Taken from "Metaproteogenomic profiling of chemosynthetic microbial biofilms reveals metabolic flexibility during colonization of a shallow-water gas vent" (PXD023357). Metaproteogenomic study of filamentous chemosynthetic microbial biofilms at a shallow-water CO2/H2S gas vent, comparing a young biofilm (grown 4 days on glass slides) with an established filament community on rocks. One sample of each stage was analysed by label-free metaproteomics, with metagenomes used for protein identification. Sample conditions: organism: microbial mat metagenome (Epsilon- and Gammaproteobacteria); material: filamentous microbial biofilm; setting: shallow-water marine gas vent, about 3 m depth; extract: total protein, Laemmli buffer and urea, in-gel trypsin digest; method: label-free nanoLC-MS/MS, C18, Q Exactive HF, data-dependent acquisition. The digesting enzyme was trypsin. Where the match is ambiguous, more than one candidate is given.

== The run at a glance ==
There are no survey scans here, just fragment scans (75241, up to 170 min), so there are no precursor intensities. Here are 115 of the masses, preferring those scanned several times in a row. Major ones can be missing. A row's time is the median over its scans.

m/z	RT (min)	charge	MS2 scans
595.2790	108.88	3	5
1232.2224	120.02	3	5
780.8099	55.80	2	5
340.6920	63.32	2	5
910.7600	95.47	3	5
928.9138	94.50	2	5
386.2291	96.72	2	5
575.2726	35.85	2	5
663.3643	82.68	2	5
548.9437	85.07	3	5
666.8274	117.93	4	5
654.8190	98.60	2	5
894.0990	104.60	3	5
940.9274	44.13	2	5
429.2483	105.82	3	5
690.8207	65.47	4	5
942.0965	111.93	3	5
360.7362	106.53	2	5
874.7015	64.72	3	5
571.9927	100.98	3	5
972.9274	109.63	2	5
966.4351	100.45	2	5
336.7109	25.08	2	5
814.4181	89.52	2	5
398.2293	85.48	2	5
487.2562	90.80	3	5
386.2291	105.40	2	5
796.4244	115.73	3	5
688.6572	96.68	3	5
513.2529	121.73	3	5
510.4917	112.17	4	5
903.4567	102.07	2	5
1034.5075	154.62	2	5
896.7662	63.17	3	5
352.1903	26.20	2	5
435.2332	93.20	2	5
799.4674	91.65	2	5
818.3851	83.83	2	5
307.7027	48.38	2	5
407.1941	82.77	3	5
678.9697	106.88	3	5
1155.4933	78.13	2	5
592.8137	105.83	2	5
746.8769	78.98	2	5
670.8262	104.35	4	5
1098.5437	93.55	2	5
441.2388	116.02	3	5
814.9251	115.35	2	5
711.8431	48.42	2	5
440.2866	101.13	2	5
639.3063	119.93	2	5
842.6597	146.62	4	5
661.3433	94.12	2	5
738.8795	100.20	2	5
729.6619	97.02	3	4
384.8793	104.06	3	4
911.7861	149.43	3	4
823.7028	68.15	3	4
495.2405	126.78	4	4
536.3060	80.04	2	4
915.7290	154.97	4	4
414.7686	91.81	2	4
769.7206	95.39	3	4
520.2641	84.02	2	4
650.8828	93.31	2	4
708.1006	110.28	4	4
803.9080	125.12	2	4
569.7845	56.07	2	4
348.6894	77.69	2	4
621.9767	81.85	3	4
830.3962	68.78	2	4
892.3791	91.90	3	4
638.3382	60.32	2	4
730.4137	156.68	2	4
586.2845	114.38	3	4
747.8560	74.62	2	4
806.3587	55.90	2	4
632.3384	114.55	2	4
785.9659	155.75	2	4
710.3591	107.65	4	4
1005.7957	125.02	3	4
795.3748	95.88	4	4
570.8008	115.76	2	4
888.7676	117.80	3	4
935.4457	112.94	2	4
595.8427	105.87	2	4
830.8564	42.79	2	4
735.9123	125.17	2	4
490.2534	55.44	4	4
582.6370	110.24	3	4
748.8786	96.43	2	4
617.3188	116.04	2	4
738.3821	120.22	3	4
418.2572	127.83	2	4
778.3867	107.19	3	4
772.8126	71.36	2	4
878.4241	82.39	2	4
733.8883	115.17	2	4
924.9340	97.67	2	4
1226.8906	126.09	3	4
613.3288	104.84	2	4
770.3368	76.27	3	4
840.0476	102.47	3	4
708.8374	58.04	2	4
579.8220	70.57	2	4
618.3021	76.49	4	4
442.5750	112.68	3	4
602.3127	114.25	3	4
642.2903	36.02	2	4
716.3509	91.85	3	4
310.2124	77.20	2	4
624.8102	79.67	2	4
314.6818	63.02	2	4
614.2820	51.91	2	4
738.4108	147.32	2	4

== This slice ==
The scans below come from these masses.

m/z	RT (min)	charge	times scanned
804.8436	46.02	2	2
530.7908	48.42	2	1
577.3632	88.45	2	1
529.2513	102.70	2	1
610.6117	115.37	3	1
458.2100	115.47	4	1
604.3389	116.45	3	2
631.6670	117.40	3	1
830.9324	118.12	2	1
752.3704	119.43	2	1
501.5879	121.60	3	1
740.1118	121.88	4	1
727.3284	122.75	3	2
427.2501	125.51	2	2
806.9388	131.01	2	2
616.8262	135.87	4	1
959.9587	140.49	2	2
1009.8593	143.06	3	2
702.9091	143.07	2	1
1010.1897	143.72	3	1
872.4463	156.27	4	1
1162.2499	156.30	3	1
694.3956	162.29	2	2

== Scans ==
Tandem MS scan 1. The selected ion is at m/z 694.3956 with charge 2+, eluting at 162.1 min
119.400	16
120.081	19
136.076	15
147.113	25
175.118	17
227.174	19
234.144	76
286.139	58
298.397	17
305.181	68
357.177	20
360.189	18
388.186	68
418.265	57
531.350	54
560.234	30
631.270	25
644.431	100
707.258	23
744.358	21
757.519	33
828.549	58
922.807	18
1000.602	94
Sequences that fit:
1. [Gln->pyro-Glu]-QYIGDAILLLASK (confidence 50%)
2. [Gln->pyro-Glu]-QYIGDAILILASK (confidence 50%)
Peak assignments (best match): 644.43 -> y(6) | 1000.60 -> y(10) | 234.14 -> y(2) | 305.18 -> y(3) | 388.19 -> b(3) | 286.14 -> int(IGD) | 828.55 -> y(8) | 418.27 -> y(4) | 531.35 -> y(5) | 757.52 -> y(7) | 560.23 -> b(5) | 631.27 -> b(6) | 147.11 -> y(1) | 744.36 -> b(7) | 357.18 -> int(IGDA) | 227.17 -> int(IL) | 360.19 -> a(3) | 136.08 -> imm(Y)

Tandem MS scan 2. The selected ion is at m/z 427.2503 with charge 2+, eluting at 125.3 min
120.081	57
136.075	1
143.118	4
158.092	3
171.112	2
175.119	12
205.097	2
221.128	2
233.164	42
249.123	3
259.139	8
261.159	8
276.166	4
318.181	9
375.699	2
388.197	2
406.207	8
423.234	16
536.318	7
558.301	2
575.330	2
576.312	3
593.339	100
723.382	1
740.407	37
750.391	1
Sequences that fit:
1. LFGIFTR (confidence 90%)
Peak assignments: 593.34 -> y(5) | 120.08 -> imm(F) | 233.16 -> a(2) | 740.41 -> y(6) | 423.23 -> y(3) | 175.12 -> y(1) | 318.18 -> b(3) | 406.21 -> y(3)-17 | 261.16 -> b(2) | 259.14 -> y(2)-17 | 536.32 -> y(4) | 276.17 -> y(2) | 143.12 -> int(GI-28) | 249.12 -> int(FT) | 158.09 -> y(1)-17 | 576.31 -> y(5)-17 | 575.33 -> y(5)-18 | 205.10 -> int(FG) | 221.13 -> int(FT-28) | 171.11 -> int(GI) | 723.38 -> y(6)-17

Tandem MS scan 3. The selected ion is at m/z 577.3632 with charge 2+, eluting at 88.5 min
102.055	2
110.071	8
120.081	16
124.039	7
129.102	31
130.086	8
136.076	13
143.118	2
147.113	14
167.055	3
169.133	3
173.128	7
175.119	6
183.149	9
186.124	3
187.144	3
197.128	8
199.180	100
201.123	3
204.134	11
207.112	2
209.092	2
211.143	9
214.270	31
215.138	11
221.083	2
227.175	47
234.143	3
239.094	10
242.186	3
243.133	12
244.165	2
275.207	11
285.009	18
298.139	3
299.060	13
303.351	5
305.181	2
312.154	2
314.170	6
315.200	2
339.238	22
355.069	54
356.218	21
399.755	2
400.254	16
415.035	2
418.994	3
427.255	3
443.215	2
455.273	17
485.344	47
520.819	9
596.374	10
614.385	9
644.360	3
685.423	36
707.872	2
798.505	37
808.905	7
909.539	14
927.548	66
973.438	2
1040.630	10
Sequences that fit:
1. LLELAEPLKK (confidence 99%)
Peak assignments: 199.18 -> a(2) | 927.55 -> y(8) | 485.34 -> y(4) | 227.18 -> b(2) | 798.51 -> y(7) | 685.42 -> y(6) | 129.10 -> y(1)-18 | 339.24 -> int(PLK) | 356.22 -> b(3) | 455.27 -> y(8)-18(2+) | 147.11 -> y(1) | 909.54 -> y(8)-18 | 243.13 -> int(LE) | 215.14 -> int(LE-28) | 275.21 -> y(2) | 596.37 -> y(5)-18 | 1040.63 -> y(9) | 183.15 -> int(PL-28) | 614.39 -> y(5) | 211.14 -> int(PL) | 520.82 -> y(9)(2+) | 130.09 -> y(1)-17 | 314.17 -> int(ELA) | 242.19 -> int(LK) | 298.14 -> int(AEP) | 427.26 -> int(LELA) | 399.76 -> y(7)(2+) | 102.06 -> imm(E) | 443.22 -> int(ELAE)

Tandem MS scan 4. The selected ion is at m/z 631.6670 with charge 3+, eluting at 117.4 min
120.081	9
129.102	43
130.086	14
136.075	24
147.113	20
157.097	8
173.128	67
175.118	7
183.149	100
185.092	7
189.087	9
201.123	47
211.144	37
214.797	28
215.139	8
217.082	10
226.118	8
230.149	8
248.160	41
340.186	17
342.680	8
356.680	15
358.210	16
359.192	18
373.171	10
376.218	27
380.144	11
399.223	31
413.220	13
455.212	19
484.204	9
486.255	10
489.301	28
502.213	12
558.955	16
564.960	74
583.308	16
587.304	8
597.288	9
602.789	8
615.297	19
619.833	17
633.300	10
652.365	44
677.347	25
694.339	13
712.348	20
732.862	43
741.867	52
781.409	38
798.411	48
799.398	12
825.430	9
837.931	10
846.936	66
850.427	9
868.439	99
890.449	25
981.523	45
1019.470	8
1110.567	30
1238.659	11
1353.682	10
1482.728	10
Sequences that fit:
1. ISPIEDKEISDYLKN[Deamidated]K (confidence 95%)
Peak assignments: 183.15 -> int(PI-28) | 868.44 -> y(7) | 564.96 -> y(14)(3+) | 173.13 -> a(2) | 846.94 -> y(14)(2+) | 741.87 -> y(12)(2+) | 798.41 -> y(13)(2+) | 201.12 -> b(2) | 981.52 -> y(8) | 129.10 -> y(1)-18 | 732.86 -> y(12)-18(2+) | 781.41 -> y(6) | 211.14 -> int(PI) | 1110.57 -> y(9) | 677.35 -> y(11)(2+) | 890.45 -> y(15)(2+) | 136.08 -> imm(Y) | 712.35 -> int(PIEDKE) | 147.11 -> y(1) | 455.21 -> int(PIED) | 340.19 -> int(PIE) | 619.83 -> y(10)(2+) | 583.31 -> int(PIEDK) | 130.09 -> y(1)-17 | 502.21 -> int(EDKE) | 1238.66 -> y(10) | 1482.73 -> y(12) | 837.93 -> y(14)-18(2+) | 1353.68 -> y(11) | 373.17 -> int(EDK) | 486.26 -> int(IEDK) | 850.43 -> y(7)-18 | 157.10 -> int(SP-28) | 185.09 -> int(SP)

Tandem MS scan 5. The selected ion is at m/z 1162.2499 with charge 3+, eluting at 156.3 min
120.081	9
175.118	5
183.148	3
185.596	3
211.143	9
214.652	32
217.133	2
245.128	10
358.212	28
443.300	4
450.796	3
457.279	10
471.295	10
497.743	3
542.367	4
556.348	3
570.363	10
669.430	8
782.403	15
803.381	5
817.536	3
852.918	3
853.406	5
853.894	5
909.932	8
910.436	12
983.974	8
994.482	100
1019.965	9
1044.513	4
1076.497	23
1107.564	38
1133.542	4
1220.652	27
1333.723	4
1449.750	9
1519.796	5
Sequences that fit:
1. IPFIVVSDAYHSEMVNFSDLIIPDTTYLER (confidence 90%)
Peak assignments: 994.48 -> y(8) | 1107.56 -> y(9) | 358.21 -> b(3) | 1220.65 -> y(10) | 1076.50 -> b(19)(2+) | 782.40 -> y(6) | 570.36 -> b(5) | 471.30 -> b(4) | 245.13 -> int(PF) | 457.28 -> int(PFIV) | 211.14 -> b(2) | 120.08 -> imm(F) | 669.43 -> b(6) | 175.12 -> y(1) | 443.30 -> a(4) | 1333.72 -> y(11) | 542.37 -> a(5) | 556.35 -> int(PFIVV) | 183.15 -> a(2) | 497.74 -> y(8)(2+) | 217.13 -> int(PF-28)

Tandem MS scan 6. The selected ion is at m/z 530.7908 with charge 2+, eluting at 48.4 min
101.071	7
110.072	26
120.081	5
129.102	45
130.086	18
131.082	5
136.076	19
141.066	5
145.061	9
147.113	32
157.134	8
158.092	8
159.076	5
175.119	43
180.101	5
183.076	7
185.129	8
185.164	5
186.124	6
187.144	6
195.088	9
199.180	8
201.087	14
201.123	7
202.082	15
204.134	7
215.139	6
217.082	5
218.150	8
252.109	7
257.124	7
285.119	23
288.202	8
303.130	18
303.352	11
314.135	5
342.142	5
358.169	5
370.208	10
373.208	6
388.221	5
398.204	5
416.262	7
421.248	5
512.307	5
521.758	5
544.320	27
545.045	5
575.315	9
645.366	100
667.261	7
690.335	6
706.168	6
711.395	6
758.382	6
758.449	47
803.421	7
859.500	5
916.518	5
Sequences that fit:
1. SGGTITQQLR (confidence 99%)
Peak assignments: 645.37 -> y(5) | 758.45 -> y(6) | 175.12 -> y(1) | 544.32 -> y(4) | 285.12 -> b(4)-18 | 303.13 -> b(4) | 202.08 -> b(3) | 370.21 -> int(QQL) | 145.06 -> b(2) | 288.20 -> y(2) | 158.09 -> y(1)-17 | 101.07 -> imm(Q) | 416.26 -> y(3) | 257.12 -> int(QQ) | 187.14 -> int(TI-28) | 373.21 -> int(GTIT) | 215.14 -> int(TI) | 916.52 -> y(8) | 398.20 -> b(5)-18 | 859.50 -> y(7) | 358.17 -> int(TQQ) | 421.25 -> y(7)-18(2+) | 131.08 -> int(GT-28) | 159.08 -> int(GT) | 141.07 -> int(GT-18)

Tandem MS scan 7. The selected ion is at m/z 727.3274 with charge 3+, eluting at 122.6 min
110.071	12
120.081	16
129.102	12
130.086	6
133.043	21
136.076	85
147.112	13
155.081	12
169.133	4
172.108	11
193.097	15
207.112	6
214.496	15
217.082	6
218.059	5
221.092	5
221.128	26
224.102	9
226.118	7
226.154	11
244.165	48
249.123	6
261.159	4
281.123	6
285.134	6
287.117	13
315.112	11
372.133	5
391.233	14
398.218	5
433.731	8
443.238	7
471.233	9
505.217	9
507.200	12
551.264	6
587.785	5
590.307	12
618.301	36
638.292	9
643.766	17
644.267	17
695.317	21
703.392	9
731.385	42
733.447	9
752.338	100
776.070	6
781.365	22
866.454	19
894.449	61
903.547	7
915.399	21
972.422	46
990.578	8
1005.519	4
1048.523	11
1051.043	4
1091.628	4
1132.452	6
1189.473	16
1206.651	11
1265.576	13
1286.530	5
Sequences that fit:
1. IGYHFIYPGC[Carbamidomethyl]GYGGSC[Carbamidomethyl]FPK (confidence 99%)
Peak assignments: 752.34 -> y(7) | 136.08 -> imm(Y) | 894.45 -> b(7) | 244.17 -> y(2) | 972.42 -> y(9) | 731.39 -> b(6) | 618.30 -> b(5) | 695.32 -> y(6) | 133.04 -> imm(C(cam)) | 915.40 -> y(8) | 866.45 -> a(7) | 644.27 -> y(12)(2+)+i | 643.77 -> y(12)(2+) | 120.08 -> imm(F) | 1189.47 -> y(11) | 193.10 -> int(GY-28) | 391.23 -> y(3) | 1265.58 -> b(11) | 147.11 -> y(1) | 110.07 -> imm(H) | 155.08 -> int(PG) | 129.10 -> y(1)-18 | 590.31 -> a(5) | 226.15 -> y(2)-18 | 1048.52 -> b(9) | 315.11 -> int(PGC[Carbamidomethyl]) | 505.22 -> int(GYHF) | 638.29 -> y(5) | 703.39 -> a(6) | 471.23 -> b(4) | 443.24 -> a(4) | 1132.45 -> y(10) | 130.09 -> y(1)-17 | 551.26 -> y(4) | 285.13 -> int(HF) | 221.09 -> int(GY) | 218.06 -> int(GC[Carbamidomethyl]) | 398.22 -> int(HFI) | 1286.53 -> y(12) | 372.13 -> int(PGC[Carbamidomethyl]G) | 261.16 -> int(FI)

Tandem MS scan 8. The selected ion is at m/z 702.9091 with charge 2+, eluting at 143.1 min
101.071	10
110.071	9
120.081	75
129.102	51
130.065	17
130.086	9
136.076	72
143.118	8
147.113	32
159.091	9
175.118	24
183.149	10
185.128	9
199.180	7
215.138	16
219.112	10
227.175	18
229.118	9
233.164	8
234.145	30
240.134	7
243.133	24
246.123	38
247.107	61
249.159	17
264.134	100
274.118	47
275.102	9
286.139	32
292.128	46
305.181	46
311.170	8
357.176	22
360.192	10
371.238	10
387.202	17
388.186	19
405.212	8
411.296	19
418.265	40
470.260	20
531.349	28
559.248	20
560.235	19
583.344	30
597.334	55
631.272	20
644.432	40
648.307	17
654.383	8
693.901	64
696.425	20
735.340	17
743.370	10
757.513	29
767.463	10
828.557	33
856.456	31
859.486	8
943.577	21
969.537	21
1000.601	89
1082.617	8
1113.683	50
Sequences that fit:
1. QYIGDAILLLASK (confidence 50%)
2. QYIGDAILILASK (confidence 50%)
Peak assignments (best match): 264.13 -> a(2) | 1000.60 -> y(10) | 136.08 -> imm(Y) | 693.90 -> precursor-18(2+) | 129.10 -> y(1)-18 | 1113.68 -> y(11) | 274.12 -> b(2)-18 | 292.13 -> b(2) | 305.18 -> y(3) | 418.27 -> y(4) | 644.43 -> y(6) | 828.56 -> y(8) | 147.11 -> y(1) | 286.14 -> int(IGD) | 856.46 -> b(8)-18 | 234.15 -> y(2) | 757.51 -> y(7) | 531.35 -> y(5) | 357.18 -> int(IGDA) | 969.54 -> b(9)-18 | 943.58 -> y(9) | 559.25 -> b(5)-18 | 631.27 -> b(6)-17 | 560.24 -> b(5)-17 | 411.30 -> int(AILL) | 388.19 -> b(3)-17 | 227.18 -> int(IL) | 387.20 -> b(3)-18 | 743.37 -> b(7)-18 | 101.07 -> a(1) | 130.09 -> y(1)-17 | 275.10 -> b(2)-17 | 185.13 -> int(AI) | 405.21 -> b(3) | 1082.62 -> b(10)-18 | 199.18 -> int(IL-28)

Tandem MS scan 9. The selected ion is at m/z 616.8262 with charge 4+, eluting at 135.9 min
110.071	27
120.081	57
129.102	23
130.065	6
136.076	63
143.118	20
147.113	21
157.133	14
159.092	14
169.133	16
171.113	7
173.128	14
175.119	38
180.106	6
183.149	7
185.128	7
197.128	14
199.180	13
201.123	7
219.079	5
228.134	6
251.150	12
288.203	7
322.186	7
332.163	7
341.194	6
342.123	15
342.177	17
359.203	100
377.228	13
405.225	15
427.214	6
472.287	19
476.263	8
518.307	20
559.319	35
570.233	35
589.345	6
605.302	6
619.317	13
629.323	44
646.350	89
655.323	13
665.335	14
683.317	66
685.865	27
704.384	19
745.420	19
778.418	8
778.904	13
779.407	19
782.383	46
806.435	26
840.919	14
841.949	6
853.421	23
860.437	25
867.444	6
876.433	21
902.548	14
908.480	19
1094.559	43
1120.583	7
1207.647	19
Sequences that fit:
1. M[Oxidation]GHIDLVAPVAHIWYVSSLPSR (confidence 99%)
Peak assignments: 359.20 -> y(3) | 646.35 -> y(6) | 683.32 -> b(6) | 136.08 -> imm(Y) | 782.38 -> b(7) | 629.32 -> b(12)(2+) | 1094.56 -> y(9) | 175.12 -> y(1) | 559.32 -> y(5) | 570.23 -> b(5) | 685.87 -> b(13)(2+) | 110.07 -> imm(H) | 806.44 -> y(14)(2+) | 860.44 -> b(15)(2+) | 853.42 -> b(8) | 518.31 -> int(PVAHI) | 143.12 -> int(VA-28) | 704.38 -> int(PVAHIW) | 472.29 -> y(4) | 779.41 -> b(14)(2+)+i | 908.48 -> y(8) | 1207.65 -> y(10) | 745.42 -> y(7) | 342.18 -> y(3)-17 | 169.13 -> int(PV-28) | 342.12 -> b(3) | 405.23 -> int(PVAH) | 197.13 -> int(PV) | 173.13 -> int(SL-28) | 159.09 -> imm(W) | 655.32 -> a(6) | 778.90 -> b(14)(2+) | 619.32 -> b(6)-64 | 251.15 -> int(HI) | 201.12 -> int(SL) | 1120.58 -> b(11) | 171.11 -> int(VA) | 322.19 -> int(AHI) | 427.21 -> b(8)(2+) | 841.95 -> y(15)(2+) | 180.11 -> y(3)(2+) | 228.13 -> y(4)-17(2+) | 341.19 -> y(3)-18

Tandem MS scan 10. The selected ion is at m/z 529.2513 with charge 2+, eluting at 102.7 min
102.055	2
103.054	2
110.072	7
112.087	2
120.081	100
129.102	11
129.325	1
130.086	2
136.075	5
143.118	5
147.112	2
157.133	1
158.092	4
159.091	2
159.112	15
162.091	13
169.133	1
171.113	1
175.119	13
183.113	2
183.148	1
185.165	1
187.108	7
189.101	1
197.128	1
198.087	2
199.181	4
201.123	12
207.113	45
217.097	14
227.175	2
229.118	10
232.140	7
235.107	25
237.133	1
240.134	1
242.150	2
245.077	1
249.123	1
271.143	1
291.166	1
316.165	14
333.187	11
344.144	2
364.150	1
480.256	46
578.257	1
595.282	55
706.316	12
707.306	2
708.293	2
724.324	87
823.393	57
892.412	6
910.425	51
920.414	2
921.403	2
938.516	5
Sequences that fit: unknown

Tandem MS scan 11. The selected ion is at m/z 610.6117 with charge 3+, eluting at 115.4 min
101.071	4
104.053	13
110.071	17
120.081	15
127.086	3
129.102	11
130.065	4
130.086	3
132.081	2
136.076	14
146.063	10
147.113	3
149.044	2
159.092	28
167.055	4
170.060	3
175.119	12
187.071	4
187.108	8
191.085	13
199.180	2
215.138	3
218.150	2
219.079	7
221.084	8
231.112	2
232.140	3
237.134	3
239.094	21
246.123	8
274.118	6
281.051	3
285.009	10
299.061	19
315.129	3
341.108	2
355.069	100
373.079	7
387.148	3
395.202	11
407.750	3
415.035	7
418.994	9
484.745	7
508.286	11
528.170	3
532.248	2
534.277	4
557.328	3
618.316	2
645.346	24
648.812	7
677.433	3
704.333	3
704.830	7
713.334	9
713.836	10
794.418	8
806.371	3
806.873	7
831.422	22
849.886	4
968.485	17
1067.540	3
Sequences that fit:
1. MSWDNDIHWHLYGR (confidence 99%)
Peak assignments: 159.09 -> imm(W) | 645.35 -> y(5) | 831.42 -> y(6) | 968.49 -> y(7) | 110.07 -> imm(H) | 136.08 -> imm(Y) | 191.09 -> a(2) | 104.05 -> imm(M) | 175.12 -> y(1) | 508.29 -> y(4) | 395.20 -> y(3) | 713.84 -> y(11)(2+)+i | 713.33 -> y(11)(2+) | 219.08 -> b(2) | 484.75 -> y(7)(2+) | 849.89 -> y(13)(2+) | 232.14 -> y(2) | 704.33 -> y(11)-18(2+) | 806.37 -> y(12)(2+) | 387.15 -> b(3)-18

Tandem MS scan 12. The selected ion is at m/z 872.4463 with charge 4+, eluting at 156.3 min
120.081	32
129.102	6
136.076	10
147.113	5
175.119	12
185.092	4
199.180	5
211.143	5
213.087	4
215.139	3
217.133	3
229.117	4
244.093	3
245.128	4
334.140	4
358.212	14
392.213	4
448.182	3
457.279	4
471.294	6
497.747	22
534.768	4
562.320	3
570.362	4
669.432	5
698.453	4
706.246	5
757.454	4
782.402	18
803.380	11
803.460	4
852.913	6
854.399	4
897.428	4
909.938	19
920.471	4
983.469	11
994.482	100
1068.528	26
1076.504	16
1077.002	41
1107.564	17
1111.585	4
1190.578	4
Sequences that fit:
1. IPFIVVSDAYHSEMVNFSDLIIPDTTYLER isolated at M+2 (confidence 90%)
Peak assignments: 994.48 -> y(8) | 1077.00 -> b(19)(2+)+i | 120.08 -> imm(F) | 497.75 -> y(8)(2+) | 782.40 -> y(6) | 1107.56 -> y(9) | 1076.50 -> b(19)(2+) | 358.21 -> b(3) | 175.12 -> y(1) | 136.08 -> imm(Y) | 471.29 -> b(4) | 211.14 -> b(2) | 669.43 -> b(6) | 897.43 -> y(7) | 185.09 -> int(PD-28) | 457.28 -> int(PFIV) | 213.09 -> int(PD) | 245.13 -> int(PF) | 570.36 -> b(5) | 1190.58 -> y(20)(2+) | 229.12 -> int(DL) | 217.13 -> int(PF-28)

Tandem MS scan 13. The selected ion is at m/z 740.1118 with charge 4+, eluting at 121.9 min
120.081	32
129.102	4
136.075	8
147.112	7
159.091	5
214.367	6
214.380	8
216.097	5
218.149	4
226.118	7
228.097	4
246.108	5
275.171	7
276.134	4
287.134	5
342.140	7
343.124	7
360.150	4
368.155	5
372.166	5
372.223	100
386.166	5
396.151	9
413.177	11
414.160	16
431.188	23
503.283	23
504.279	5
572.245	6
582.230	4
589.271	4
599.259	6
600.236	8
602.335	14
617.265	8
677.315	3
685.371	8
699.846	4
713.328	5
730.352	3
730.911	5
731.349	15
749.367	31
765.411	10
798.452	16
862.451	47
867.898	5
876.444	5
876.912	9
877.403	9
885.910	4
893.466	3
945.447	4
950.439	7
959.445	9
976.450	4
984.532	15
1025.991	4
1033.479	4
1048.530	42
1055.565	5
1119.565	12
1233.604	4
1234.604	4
Sequences that fit:
1. SAIC[Carbamidomethyl]PHQLTHPQPDTSFFQYVPTGTK (confidence 90%)
Peak assignments: 120.08 -> imm(F) | 503.28 -> y(5) | 765.41 -> y(7) | 959.45 -> b(17)(2+) | 876.91 -> b(16)-18(2+) | 877.40 -> b(16)-17(2+) | 136.08 -> imm(Y) | 950.44 -> b(17)-18(2+) | 147.11 -> y(1) | 876.44 -> y(8)-17 | 885.91 -> b(16)(2+) | 129.10 -> y(1)-18 | 1025.99 -> y(18)(2+) | 893.47 -> y(8) | 677.32 -> b(12)-17(2+)

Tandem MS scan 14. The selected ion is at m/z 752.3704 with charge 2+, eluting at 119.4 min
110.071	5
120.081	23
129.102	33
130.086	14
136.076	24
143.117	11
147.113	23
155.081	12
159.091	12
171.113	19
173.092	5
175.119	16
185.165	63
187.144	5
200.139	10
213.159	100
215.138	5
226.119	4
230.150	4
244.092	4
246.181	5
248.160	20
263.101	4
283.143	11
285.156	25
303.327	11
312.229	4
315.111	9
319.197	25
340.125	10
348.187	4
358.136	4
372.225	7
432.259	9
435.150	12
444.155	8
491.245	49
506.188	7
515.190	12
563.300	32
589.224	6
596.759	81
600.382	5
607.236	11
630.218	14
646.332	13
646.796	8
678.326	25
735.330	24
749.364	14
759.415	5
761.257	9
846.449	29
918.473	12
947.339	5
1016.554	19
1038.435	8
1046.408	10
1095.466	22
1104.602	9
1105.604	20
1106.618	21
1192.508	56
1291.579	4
Sequences that fit:
1. LVVPGC[Carbamidomethyl]EAN[Deamidated]MWVK (confidence 99%)
Peak assignments: 213.16 -> b(2) | 596.76 -> y(10)(2+) | 185.17 -> a(2) | 1192.51 -> y(10) | 129.10 -> y(1)-18 | 563.30 -> y(4) | 678.33 -> y(5) | 147.11 -> y(1) | 1095.47 -> y(9) | 630.22 -> int(PGC[Carbamidomethyl]EAN[Deamidated]) | 749.36 -> y(6) | 130.09 -> y(1)-17 | 159.09 -> imm(W) | 515.19 -> int(PGC[Carbamidomethyl]EA) | 155.08 -> int(PG) | 315.11 -> int(PGC[Carbamidomethyl]) | 432.26 -> y(3) | 444.16 -> int(PGC[Carbamidomethyl]E) | 1038.44 -> y(8) | 246.18 -> y(2) | 1291.58 -> y(11) | 312.23 -> b(3)

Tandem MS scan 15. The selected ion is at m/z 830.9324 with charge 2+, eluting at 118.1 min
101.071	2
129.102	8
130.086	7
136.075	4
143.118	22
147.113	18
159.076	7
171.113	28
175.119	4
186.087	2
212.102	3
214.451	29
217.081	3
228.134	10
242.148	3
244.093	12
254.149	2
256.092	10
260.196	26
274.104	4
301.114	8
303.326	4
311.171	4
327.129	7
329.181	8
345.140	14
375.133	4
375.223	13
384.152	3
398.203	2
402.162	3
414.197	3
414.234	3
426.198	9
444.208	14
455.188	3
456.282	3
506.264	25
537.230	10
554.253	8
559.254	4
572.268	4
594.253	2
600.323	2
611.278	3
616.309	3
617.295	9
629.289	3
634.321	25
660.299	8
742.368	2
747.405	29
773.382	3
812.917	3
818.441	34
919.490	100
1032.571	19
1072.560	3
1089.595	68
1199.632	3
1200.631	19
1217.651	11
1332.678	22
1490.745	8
Sequences that fit:
1. VAGTEQGVTALQMDIK (confidence 99%)
Peak assignments: 919.49 -> y(8) | 818.44 -> y(7) | 747.41 -> y(6) | 171.11 -> b(2) | 260.20 -> y(2) | 634.32 -> y(5) | 506.26 -> y(4) | 1332.68 -> y(12) | 143.12 -> a(2) | 147.11 -> y(1) | 375.22 -> y(3) | 228.13 -> b(3) | 617.30 -> y(5)-17 | 1490.75 -> y(14) | 329.18 -> b(4) | 129.10 -> y(1)-18 | 159.08 -> int(GT) | 130.09 -> y(1)-17 | 311.17 -> b(4)-18 | 375.13 -> int(QMD) | 616.31 -> y(5)-18 | 242.15 -> int(LQ) | 414.23 -> int(TALQ) | 414.20 -> int(EQGV) | 101.07 -> imm(Q) | 186.09 -> int(QG) | 742.37 -> b(8)

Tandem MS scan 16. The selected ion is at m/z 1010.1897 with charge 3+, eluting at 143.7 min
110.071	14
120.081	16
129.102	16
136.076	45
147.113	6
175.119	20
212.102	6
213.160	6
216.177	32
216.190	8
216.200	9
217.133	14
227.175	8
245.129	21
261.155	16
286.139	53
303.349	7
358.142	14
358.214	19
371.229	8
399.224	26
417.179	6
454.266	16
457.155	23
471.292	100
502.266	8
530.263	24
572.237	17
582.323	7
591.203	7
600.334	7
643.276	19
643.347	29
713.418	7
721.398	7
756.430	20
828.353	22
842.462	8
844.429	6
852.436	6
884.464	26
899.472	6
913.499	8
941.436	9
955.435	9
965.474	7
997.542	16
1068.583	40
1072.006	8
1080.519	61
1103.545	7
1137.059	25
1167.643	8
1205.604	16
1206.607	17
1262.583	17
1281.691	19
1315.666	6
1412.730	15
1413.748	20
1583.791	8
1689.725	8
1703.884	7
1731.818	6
Sequences that fit:
1. ADVIMILLPDEN[Deamidated]QKEIYEAEIEPNLK (confidence 90%)
Peak assignments: 471.29 -> y(4) | 1080.52 -> y(18)(2+) | 286.14 -> b(3) | 136.08 -> imm(Y) | 643.35 -> b(6) | 399.22 -> b(4) | 1137.06 -> y(19)(2+) | 530.26 -> b(5) | 457.16 -> int(PDEN[Deamidated]) | 245.13 -> int(IM) | 756.43 -> b(7) | 358.21 -> int(IMI) | 1206.61 -> b(21)-17(2+) | 1205.60 -> y(10) | 129.10 -> y(1)-18 | 454.27 -> y(4)-17 | 1412.73 -> y(24)-18(2+) | 371.23 -> a(4) | 227.18 -> int(IL) | 913.50 -> y(8) | 502.27 -> a(5) | 842.46 -> y(7) | 1072.01 -> y(18)-17(2+) | 1703.88 -> y(14) | 965.47 -> y(16)-18(2+) | 600.33 -> y(5) | 713.42 -> y(6) | 582.32 -> y(5)-18 | 213.16 -> int(VI) | 1315.67 -> y(22)(2+) | 212.10 -> int(PN) | 147.11 -> y(1)

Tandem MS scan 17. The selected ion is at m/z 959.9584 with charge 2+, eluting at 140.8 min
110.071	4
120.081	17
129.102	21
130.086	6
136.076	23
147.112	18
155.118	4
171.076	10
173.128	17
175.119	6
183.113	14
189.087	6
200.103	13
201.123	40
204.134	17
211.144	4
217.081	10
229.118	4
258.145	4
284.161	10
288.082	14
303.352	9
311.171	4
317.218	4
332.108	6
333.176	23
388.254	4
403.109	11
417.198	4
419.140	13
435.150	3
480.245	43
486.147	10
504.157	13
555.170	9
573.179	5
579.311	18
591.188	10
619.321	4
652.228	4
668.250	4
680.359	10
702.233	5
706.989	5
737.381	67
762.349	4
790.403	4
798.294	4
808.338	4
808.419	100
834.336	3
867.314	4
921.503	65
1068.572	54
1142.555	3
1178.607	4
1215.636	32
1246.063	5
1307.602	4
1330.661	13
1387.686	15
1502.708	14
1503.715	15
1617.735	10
Sequences that fit:
1. VSTEN[Deamidated]GDFFIAGTVFGEK (confidence 90%)
2. VTSEN[Deamidated]GDFFIAGTVFGEK (confidence 5%)
Peak assignments (best match): 808.42 -> y(8) | 737.38 -> y(7) | 921.50 -> y(9) | 1068.57 -> y(10) | 480.25 -> y(4) | 201.12 -> int(TV) | 1215.64 -> y(11) | 333.18 -> y(3) | 129.10 -> y(1)-18 | 579.31 -> y(5) | 147.11 -> y(1) | 120.08 -> imm(F) | 173.13 -> int(TV-28) | 1503.72 -> y(14)+i | 1387.69 -> y(13) | 183.11 -> int(TV-18) | 1502.71 -> y(14) | 288.08 -> int(N[Deamidated]GD) | 1330.66 -> y(12) | 171.08 -> int(ST-18) | 680.36 -> y(6) | 130.09 -> y(1)-17 | 189.09 -> int(ST) | 258.15 -> y(2)-18 | 790.40 -> y(8)-18 | 417.20 -> b(4) | 435.15 -> int(N[Deamidated]GDF)

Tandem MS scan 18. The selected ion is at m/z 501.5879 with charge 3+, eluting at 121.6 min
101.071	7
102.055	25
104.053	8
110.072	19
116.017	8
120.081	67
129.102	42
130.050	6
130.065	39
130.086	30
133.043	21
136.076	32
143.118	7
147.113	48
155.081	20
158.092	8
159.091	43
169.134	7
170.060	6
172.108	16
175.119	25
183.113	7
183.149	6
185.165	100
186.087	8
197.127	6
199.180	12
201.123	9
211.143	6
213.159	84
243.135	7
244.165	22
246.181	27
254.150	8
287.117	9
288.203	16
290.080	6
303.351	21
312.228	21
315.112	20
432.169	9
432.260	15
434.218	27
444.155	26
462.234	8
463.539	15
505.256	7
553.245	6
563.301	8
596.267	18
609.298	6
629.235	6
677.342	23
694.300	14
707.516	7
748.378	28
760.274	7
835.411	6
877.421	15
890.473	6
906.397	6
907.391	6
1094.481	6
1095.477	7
Relative to scan 14, the neutral mass is about 0.98 Da lighter. The peaks in common include that scan's b(2), b(3), y(1), y(2), y(3) and y(4). Shifted by that mass, divided by the ion's charge: that scan's y(5) to 677.34, y(6) to 748.38, y(9) to 1094.48, y(10)(2+) to 596.27.
Sequences that fit:
1. LVVPGC[Carbamidomethyl]EANMWVK (confidence 99%)
Peak assignments: 185.17 -> a(2) | 213.16 -> b(2) | 147.11 -> y(1) | 159.09 -> imm(W) | 129.10 -> y(1)-18 | 130.09 -> y(1)-17 | 748.38 -> y(6) | 246.18 -> y(2) | 444.16 -> int(PGC[Carbamidomethyl]E) | 102.06 -> imm(E) | 677.34 -> y(5) | 133.04 -> imm(C(cam)) | 312.23 -> b(3) | 155.08 -> int(PG) | 315.11 -> int(PGC[Carbamidomethyl]) | 596.27 -> y(10)(2+) | 432.26 -> y(3) | 877.42 -> y(7) | 432.17 -> int(NMW) | 104.05 -> imm(M) | 563.30 -> y(4) | 186.09 -> int(AN) | 254.15 -> int(VPG) | 158.09 -> int(AN-28) | 1095.48 -> y(9)+i | 169.13 -> int(VP-28) | 290.08 -> int(C[Carbamidomethyl]E) | 197.13 -> int(VP) | 629.24 -> int(PGC[Carbamidomethyl]EAN) | 1094.48 -> y(9)

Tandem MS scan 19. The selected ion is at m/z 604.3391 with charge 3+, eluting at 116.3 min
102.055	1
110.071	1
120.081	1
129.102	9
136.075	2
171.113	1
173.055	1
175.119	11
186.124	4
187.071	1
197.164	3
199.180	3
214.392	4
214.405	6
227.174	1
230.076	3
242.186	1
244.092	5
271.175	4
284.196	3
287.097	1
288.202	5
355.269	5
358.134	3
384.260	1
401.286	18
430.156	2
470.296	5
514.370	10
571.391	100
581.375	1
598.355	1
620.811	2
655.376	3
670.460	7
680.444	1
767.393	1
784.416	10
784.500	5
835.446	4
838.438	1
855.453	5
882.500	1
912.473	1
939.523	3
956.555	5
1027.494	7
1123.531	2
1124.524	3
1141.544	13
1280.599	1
Sequences that fit:
1. KLLDQGEAGDNVGILLR (confidence 75%)
2. KLLDQGEAGDNVGLLLR (confidence 25%)
Peak assignments (best match): 571.39 -> y(5) | 401.29 -> y(3) | 1141.54 -> b(11) | 175.12 -> y(1) | 784.42 -> b(7) | 514.37 -> y(4) | 1027.49 -> b(10) | 670.46 -> y(6) | 855.45 -> b(8) | 956.56 -> y(9) | 470.30 -> b(4) | 288.20 -> y(2) | 244.09 -> int(DQ) | 784.50 -> y(7) | 355.27 -> b(3) | 271.18 -> y(2)-17 | 199.18 -> int(LL-28) | 655.38 -> b(6) | 230.08 -> int(DN) | 358.13 -> int(AGDN) | 1124.52 -> b(11)-17 | 284.20 -> int(GIL) | 939.52 -> y(9)-17 | 620.81 -> b(12)(2+) | 430.16 -> int(DQGE) | 1123.53 -> b(11)-18 | 287.10 -> int(GDN) | 227.17 -> int(LL) | 384.26 -> y(3)-17 | 882.50 -> y(8)-17 | 598.36 -> b(5) | 912.47 -> b(9) | 767.39 -> b(7)-17 | 173.06 -> int(GD) | 242.19 -> b(2) | 102.06 -> imm(E) | 187.07 -> int(GE) | 171.11 -> int(GI) | 1280.60 -> b(13)-17

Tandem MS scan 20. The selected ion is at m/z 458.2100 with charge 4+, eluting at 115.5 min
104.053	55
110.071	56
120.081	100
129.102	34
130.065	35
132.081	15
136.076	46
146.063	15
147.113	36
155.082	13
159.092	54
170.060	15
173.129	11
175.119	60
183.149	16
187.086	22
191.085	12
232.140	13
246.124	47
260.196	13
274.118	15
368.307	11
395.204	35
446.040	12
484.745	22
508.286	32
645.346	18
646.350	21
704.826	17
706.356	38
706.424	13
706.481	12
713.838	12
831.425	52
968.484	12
The same neutral mass as scan 11, at another charge and at about the same time. Shared peaks include that scan's y(1), y(2), y(3), y(4), y(5), y(6), y(7) and y(7)(2+).
Sequences that fit:
1. MSWDNDIHWHLYGR (confidence 99%)
Peak assignments: 175.12 -> y(1) | 110.07 -> imm(H) | 104.05 -> imm(M) | 159.09 -> imm(W) | 831.43 -> y(6) | 246.12 -> int(SW-28) | 136.08 -> imm(Y) | 395.20 -> y(3) | 508.29 -> y(4) | 484.75 -> y(7)(2+) | 645.35 -> y(5) | 704.83 -> y(11)-17(2+) | 274.12 -> int(SW) | 232.14 -> y(2) | 968.48 -> y(7) | 191.09 -> a(2)

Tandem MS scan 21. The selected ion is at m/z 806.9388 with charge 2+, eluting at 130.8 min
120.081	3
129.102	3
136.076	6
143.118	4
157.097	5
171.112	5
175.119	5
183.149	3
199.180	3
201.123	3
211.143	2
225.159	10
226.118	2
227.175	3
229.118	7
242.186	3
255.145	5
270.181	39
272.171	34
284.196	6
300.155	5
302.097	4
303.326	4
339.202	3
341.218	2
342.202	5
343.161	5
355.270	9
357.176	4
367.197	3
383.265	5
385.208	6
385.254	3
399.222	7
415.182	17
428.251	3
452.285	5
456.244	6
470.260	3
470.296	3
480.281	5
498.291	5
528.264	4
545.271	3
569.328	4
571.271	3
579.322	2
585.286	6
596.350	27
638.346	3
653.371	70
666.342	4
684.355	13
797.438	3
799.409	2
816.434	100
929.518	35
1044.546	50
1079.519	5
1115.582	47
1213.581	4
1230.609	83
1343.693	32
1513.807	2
Sequences that fit:
1. VGILDADIYGPNIPR (confidence 55%)
2. VGLLDADIYGPNIPR (confidence 45%)
Peak assignments (best match): 816.43 -> y(7) | 1230.61 -> y(11) | 653.37 -> y(6) | 1044.55 -> y(9) | 1115.58 -> y(10) | 270.18 -> b(3) | 929.52 -> y(8) | 272.17 -> y(2) | 1343.69 -> y(12) | 596.35 -> y(5) | 415.18 -> int(LDAD) | 684.36 -> b(7) | 355.27 -> a(4) | 399.22 -> int(GILD) | 229.12 -> int(LD) | 284.20 -> int(GIL) | 136.08 -> imm(Y) | 175.12 -> y(1) | 342.20 -> int(ILD) | 300.16 -> int(LDA) | 383.27 -> b(4) | 171.11 -> int(GI) | 480.28 -> b(5)-18 | 255.15 -> y(2)-17 | 498.29 -> b(5) | 157.10 -> b(2) | 143.12 -> int(GI-28) | 666.34 -> b(7)-18 | 302.10 -> int(DAD) | 1213.58 -> y(11)-17 | 569.33 -> b(6) | 199.18 -> int(IL-28) | 385.25 -> y(3) | 129.10 -> a(2) | 201.12 -> int(LD-28) | 242.19 -> a(3) | 227.18 -> int(IL) | 470.30 -> a(5) | 183.15 -> int(IP-28) | 797.44 -> b(8) | 1513.81 -> y(14) | 579.32 -> y(5)-17 | 799.41 -> y(7)-17 | 211.14 -> int(IP)

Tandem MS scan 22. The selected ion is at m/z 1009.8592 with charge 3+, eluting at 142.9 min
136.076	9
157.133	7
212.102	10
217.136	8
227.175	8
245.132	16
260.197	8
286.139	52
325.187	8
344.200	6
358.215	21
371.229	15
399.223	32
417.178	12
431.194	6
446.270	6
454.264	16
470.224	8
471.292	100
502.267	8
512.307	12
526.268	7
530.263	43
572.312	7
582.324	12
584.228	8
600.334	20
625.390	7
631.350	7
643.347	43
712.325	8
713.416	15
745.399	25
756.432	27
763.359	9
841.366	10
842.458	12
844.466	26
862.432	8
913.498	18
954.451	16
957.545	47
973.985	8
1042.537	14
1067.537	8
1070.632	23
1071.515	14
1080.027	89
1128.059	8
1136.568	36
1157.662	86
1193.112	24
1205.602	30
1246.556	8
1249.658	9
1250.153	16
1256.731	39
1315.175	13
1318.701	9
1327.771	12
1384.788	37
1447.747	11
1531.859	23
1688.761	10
Compared with scan 16, the neutral mass is about 0.99 Da lighter. The peaks in common include scan 16's b(6), b(7), y(4), y(5), y(6), y(7), y(8) and y(10). Shifted by that mass, divided by the ion's charge: scan 16's y(18)(2+) to 1080.03, y(19)(2+) to 1136.57, y(22)(2+) to 1315.18.
Sequences that fit:
1. ADVIMILLPDENQKEIYEAEIEPNLK (confidence 99%)
Peak assignments: 471.29 -> y(4) | 1080.03 -> y(18)(2+) | 286.14 -> b(3) | 643.35 -> b(6) | 530.26 -> b(5) | 1136.57 -> y(19)(2+) | 399.22 -> b(4) | 1205.60 -> y(10) | 756.43 -> b(7) | 1193.11 -> y(20)(2+) | 358.22 -> int(IMI) | 600.33 -> y(5) | 913.50 -> y(8) | 1250.15 -> y(21)(2+)+i | 245.13 -> int(IM) | 454.26 -> y(4)-17 | 713.42 -> y(6) | 371.23 -> a(4) | 1071.52 -> y(18)-17(2+) | 1042.54 -> y(9) | 1315.18 -> y(22)(2+) | 842.46 -> y(7) | 582.32 -> y(5)-18 | 212.10 -> int(PN) | 1249.66 -> y(21)(2+) | 136.08 -> imm(Y) | 325.19 -> int(PNL) | 227.18 -> int(IL) | 260.20 -> y(2) | 712.33 -> int(PDENQK) | 217.14 -> int(IM-28) | 1128.06 -> y(19)-17(2+) | 973.99 -> y(16)(2+) | 502.27 -> a(5) | 584.23 -> int(PDENQ) | 344.20 -> int(VIM)

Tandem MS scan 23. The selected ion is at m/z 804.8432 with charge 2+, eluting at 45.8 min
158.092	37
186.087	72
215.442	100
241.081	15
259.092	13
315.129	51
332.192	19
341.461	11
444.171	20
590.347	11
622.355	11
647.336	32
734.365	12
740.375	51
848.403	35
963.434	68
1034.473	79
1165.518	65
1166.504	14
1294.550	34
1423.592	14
Sequences that fit:
1. NAEEMADNSSDLNAK (confidence 99%)
Peak assignments: 1034.47 -> y(10) | 186.09 -> b(2) | 963.43 -> y(9) | 1165.52 -> y(11) | 315.13 -> b(3) | 158.09 -> a(2) | 848.40 -> y(8) | 1294.55 -> y(12) | 647.34 -> y(6) | 444.17 -> b(4) | 332.19 -> y(3) | 241.08 -> int(EE-18) | 1423.59 -> y(13) | 259.09 -> int(EE) | 734.37 -> y(7)

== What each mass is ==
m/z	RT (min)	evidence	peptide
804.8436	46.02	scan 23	NAEEMADNSSDLNAK
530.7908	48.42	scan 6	SGGTITQQLR
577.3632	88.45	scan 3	LLELAEPLKK
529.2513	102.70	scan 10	no label
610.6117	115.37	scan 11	MSWDNDIHWHLYGR
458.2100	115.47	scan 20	MSWDNDIHWHLYGR
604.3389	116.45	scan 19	KLLDQGEAGDNVGILLR (I or L uncertain)
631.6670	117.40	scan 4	ISPIEDKEISDYLKN[Deamidated]K
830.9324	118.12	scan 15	VAGTEQGVTALQMDIK
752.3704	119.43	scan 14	LVVPGC[Carbamidomethyl]EAN[Deamidated]MWVK
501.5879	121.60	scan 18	LVVPGC[Carbamidomethyl]EANMWVK
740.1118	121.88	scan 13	SAIC[Carbamidomethyl]PHQLTHPQPDTSFFQYVPTGTK
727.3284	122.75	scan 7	IGYHFIYPGC[Carbamidomethyl]GYGGSC[Carbamidomethyl]FPK
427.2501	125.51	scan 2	LFGIFTR
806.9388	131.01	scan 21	VGILDADIYGPNIPR (I or L uncertain)
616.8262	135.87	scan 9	M[Oxidation]GHIDLVAPVAHIWYVSSLPSR
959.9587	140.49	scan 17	VSTEN[Deamidated]GDFFIAGTVFGEK
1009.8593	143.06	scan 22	ADVIMILLPDENQKEIYEAEIEPNLK
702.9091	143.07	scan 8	QYIGDAILLLASK (I or L uncertain)
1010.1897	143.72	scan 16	ADVIMILLPDEN[Deamidated]QKEIYEAEIEPNLK
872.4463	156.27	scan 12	IPFIVVSDAYHSEMVNFSDLIIPDTTYLER isolated at M+2
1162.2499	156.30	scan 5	IPFIVVSDAYHSEMVNFSDLIIPDTTYLER
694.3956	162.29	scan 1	[Gln->pyro-Glu]-QYIGDAILLLASK (I or L uncertain)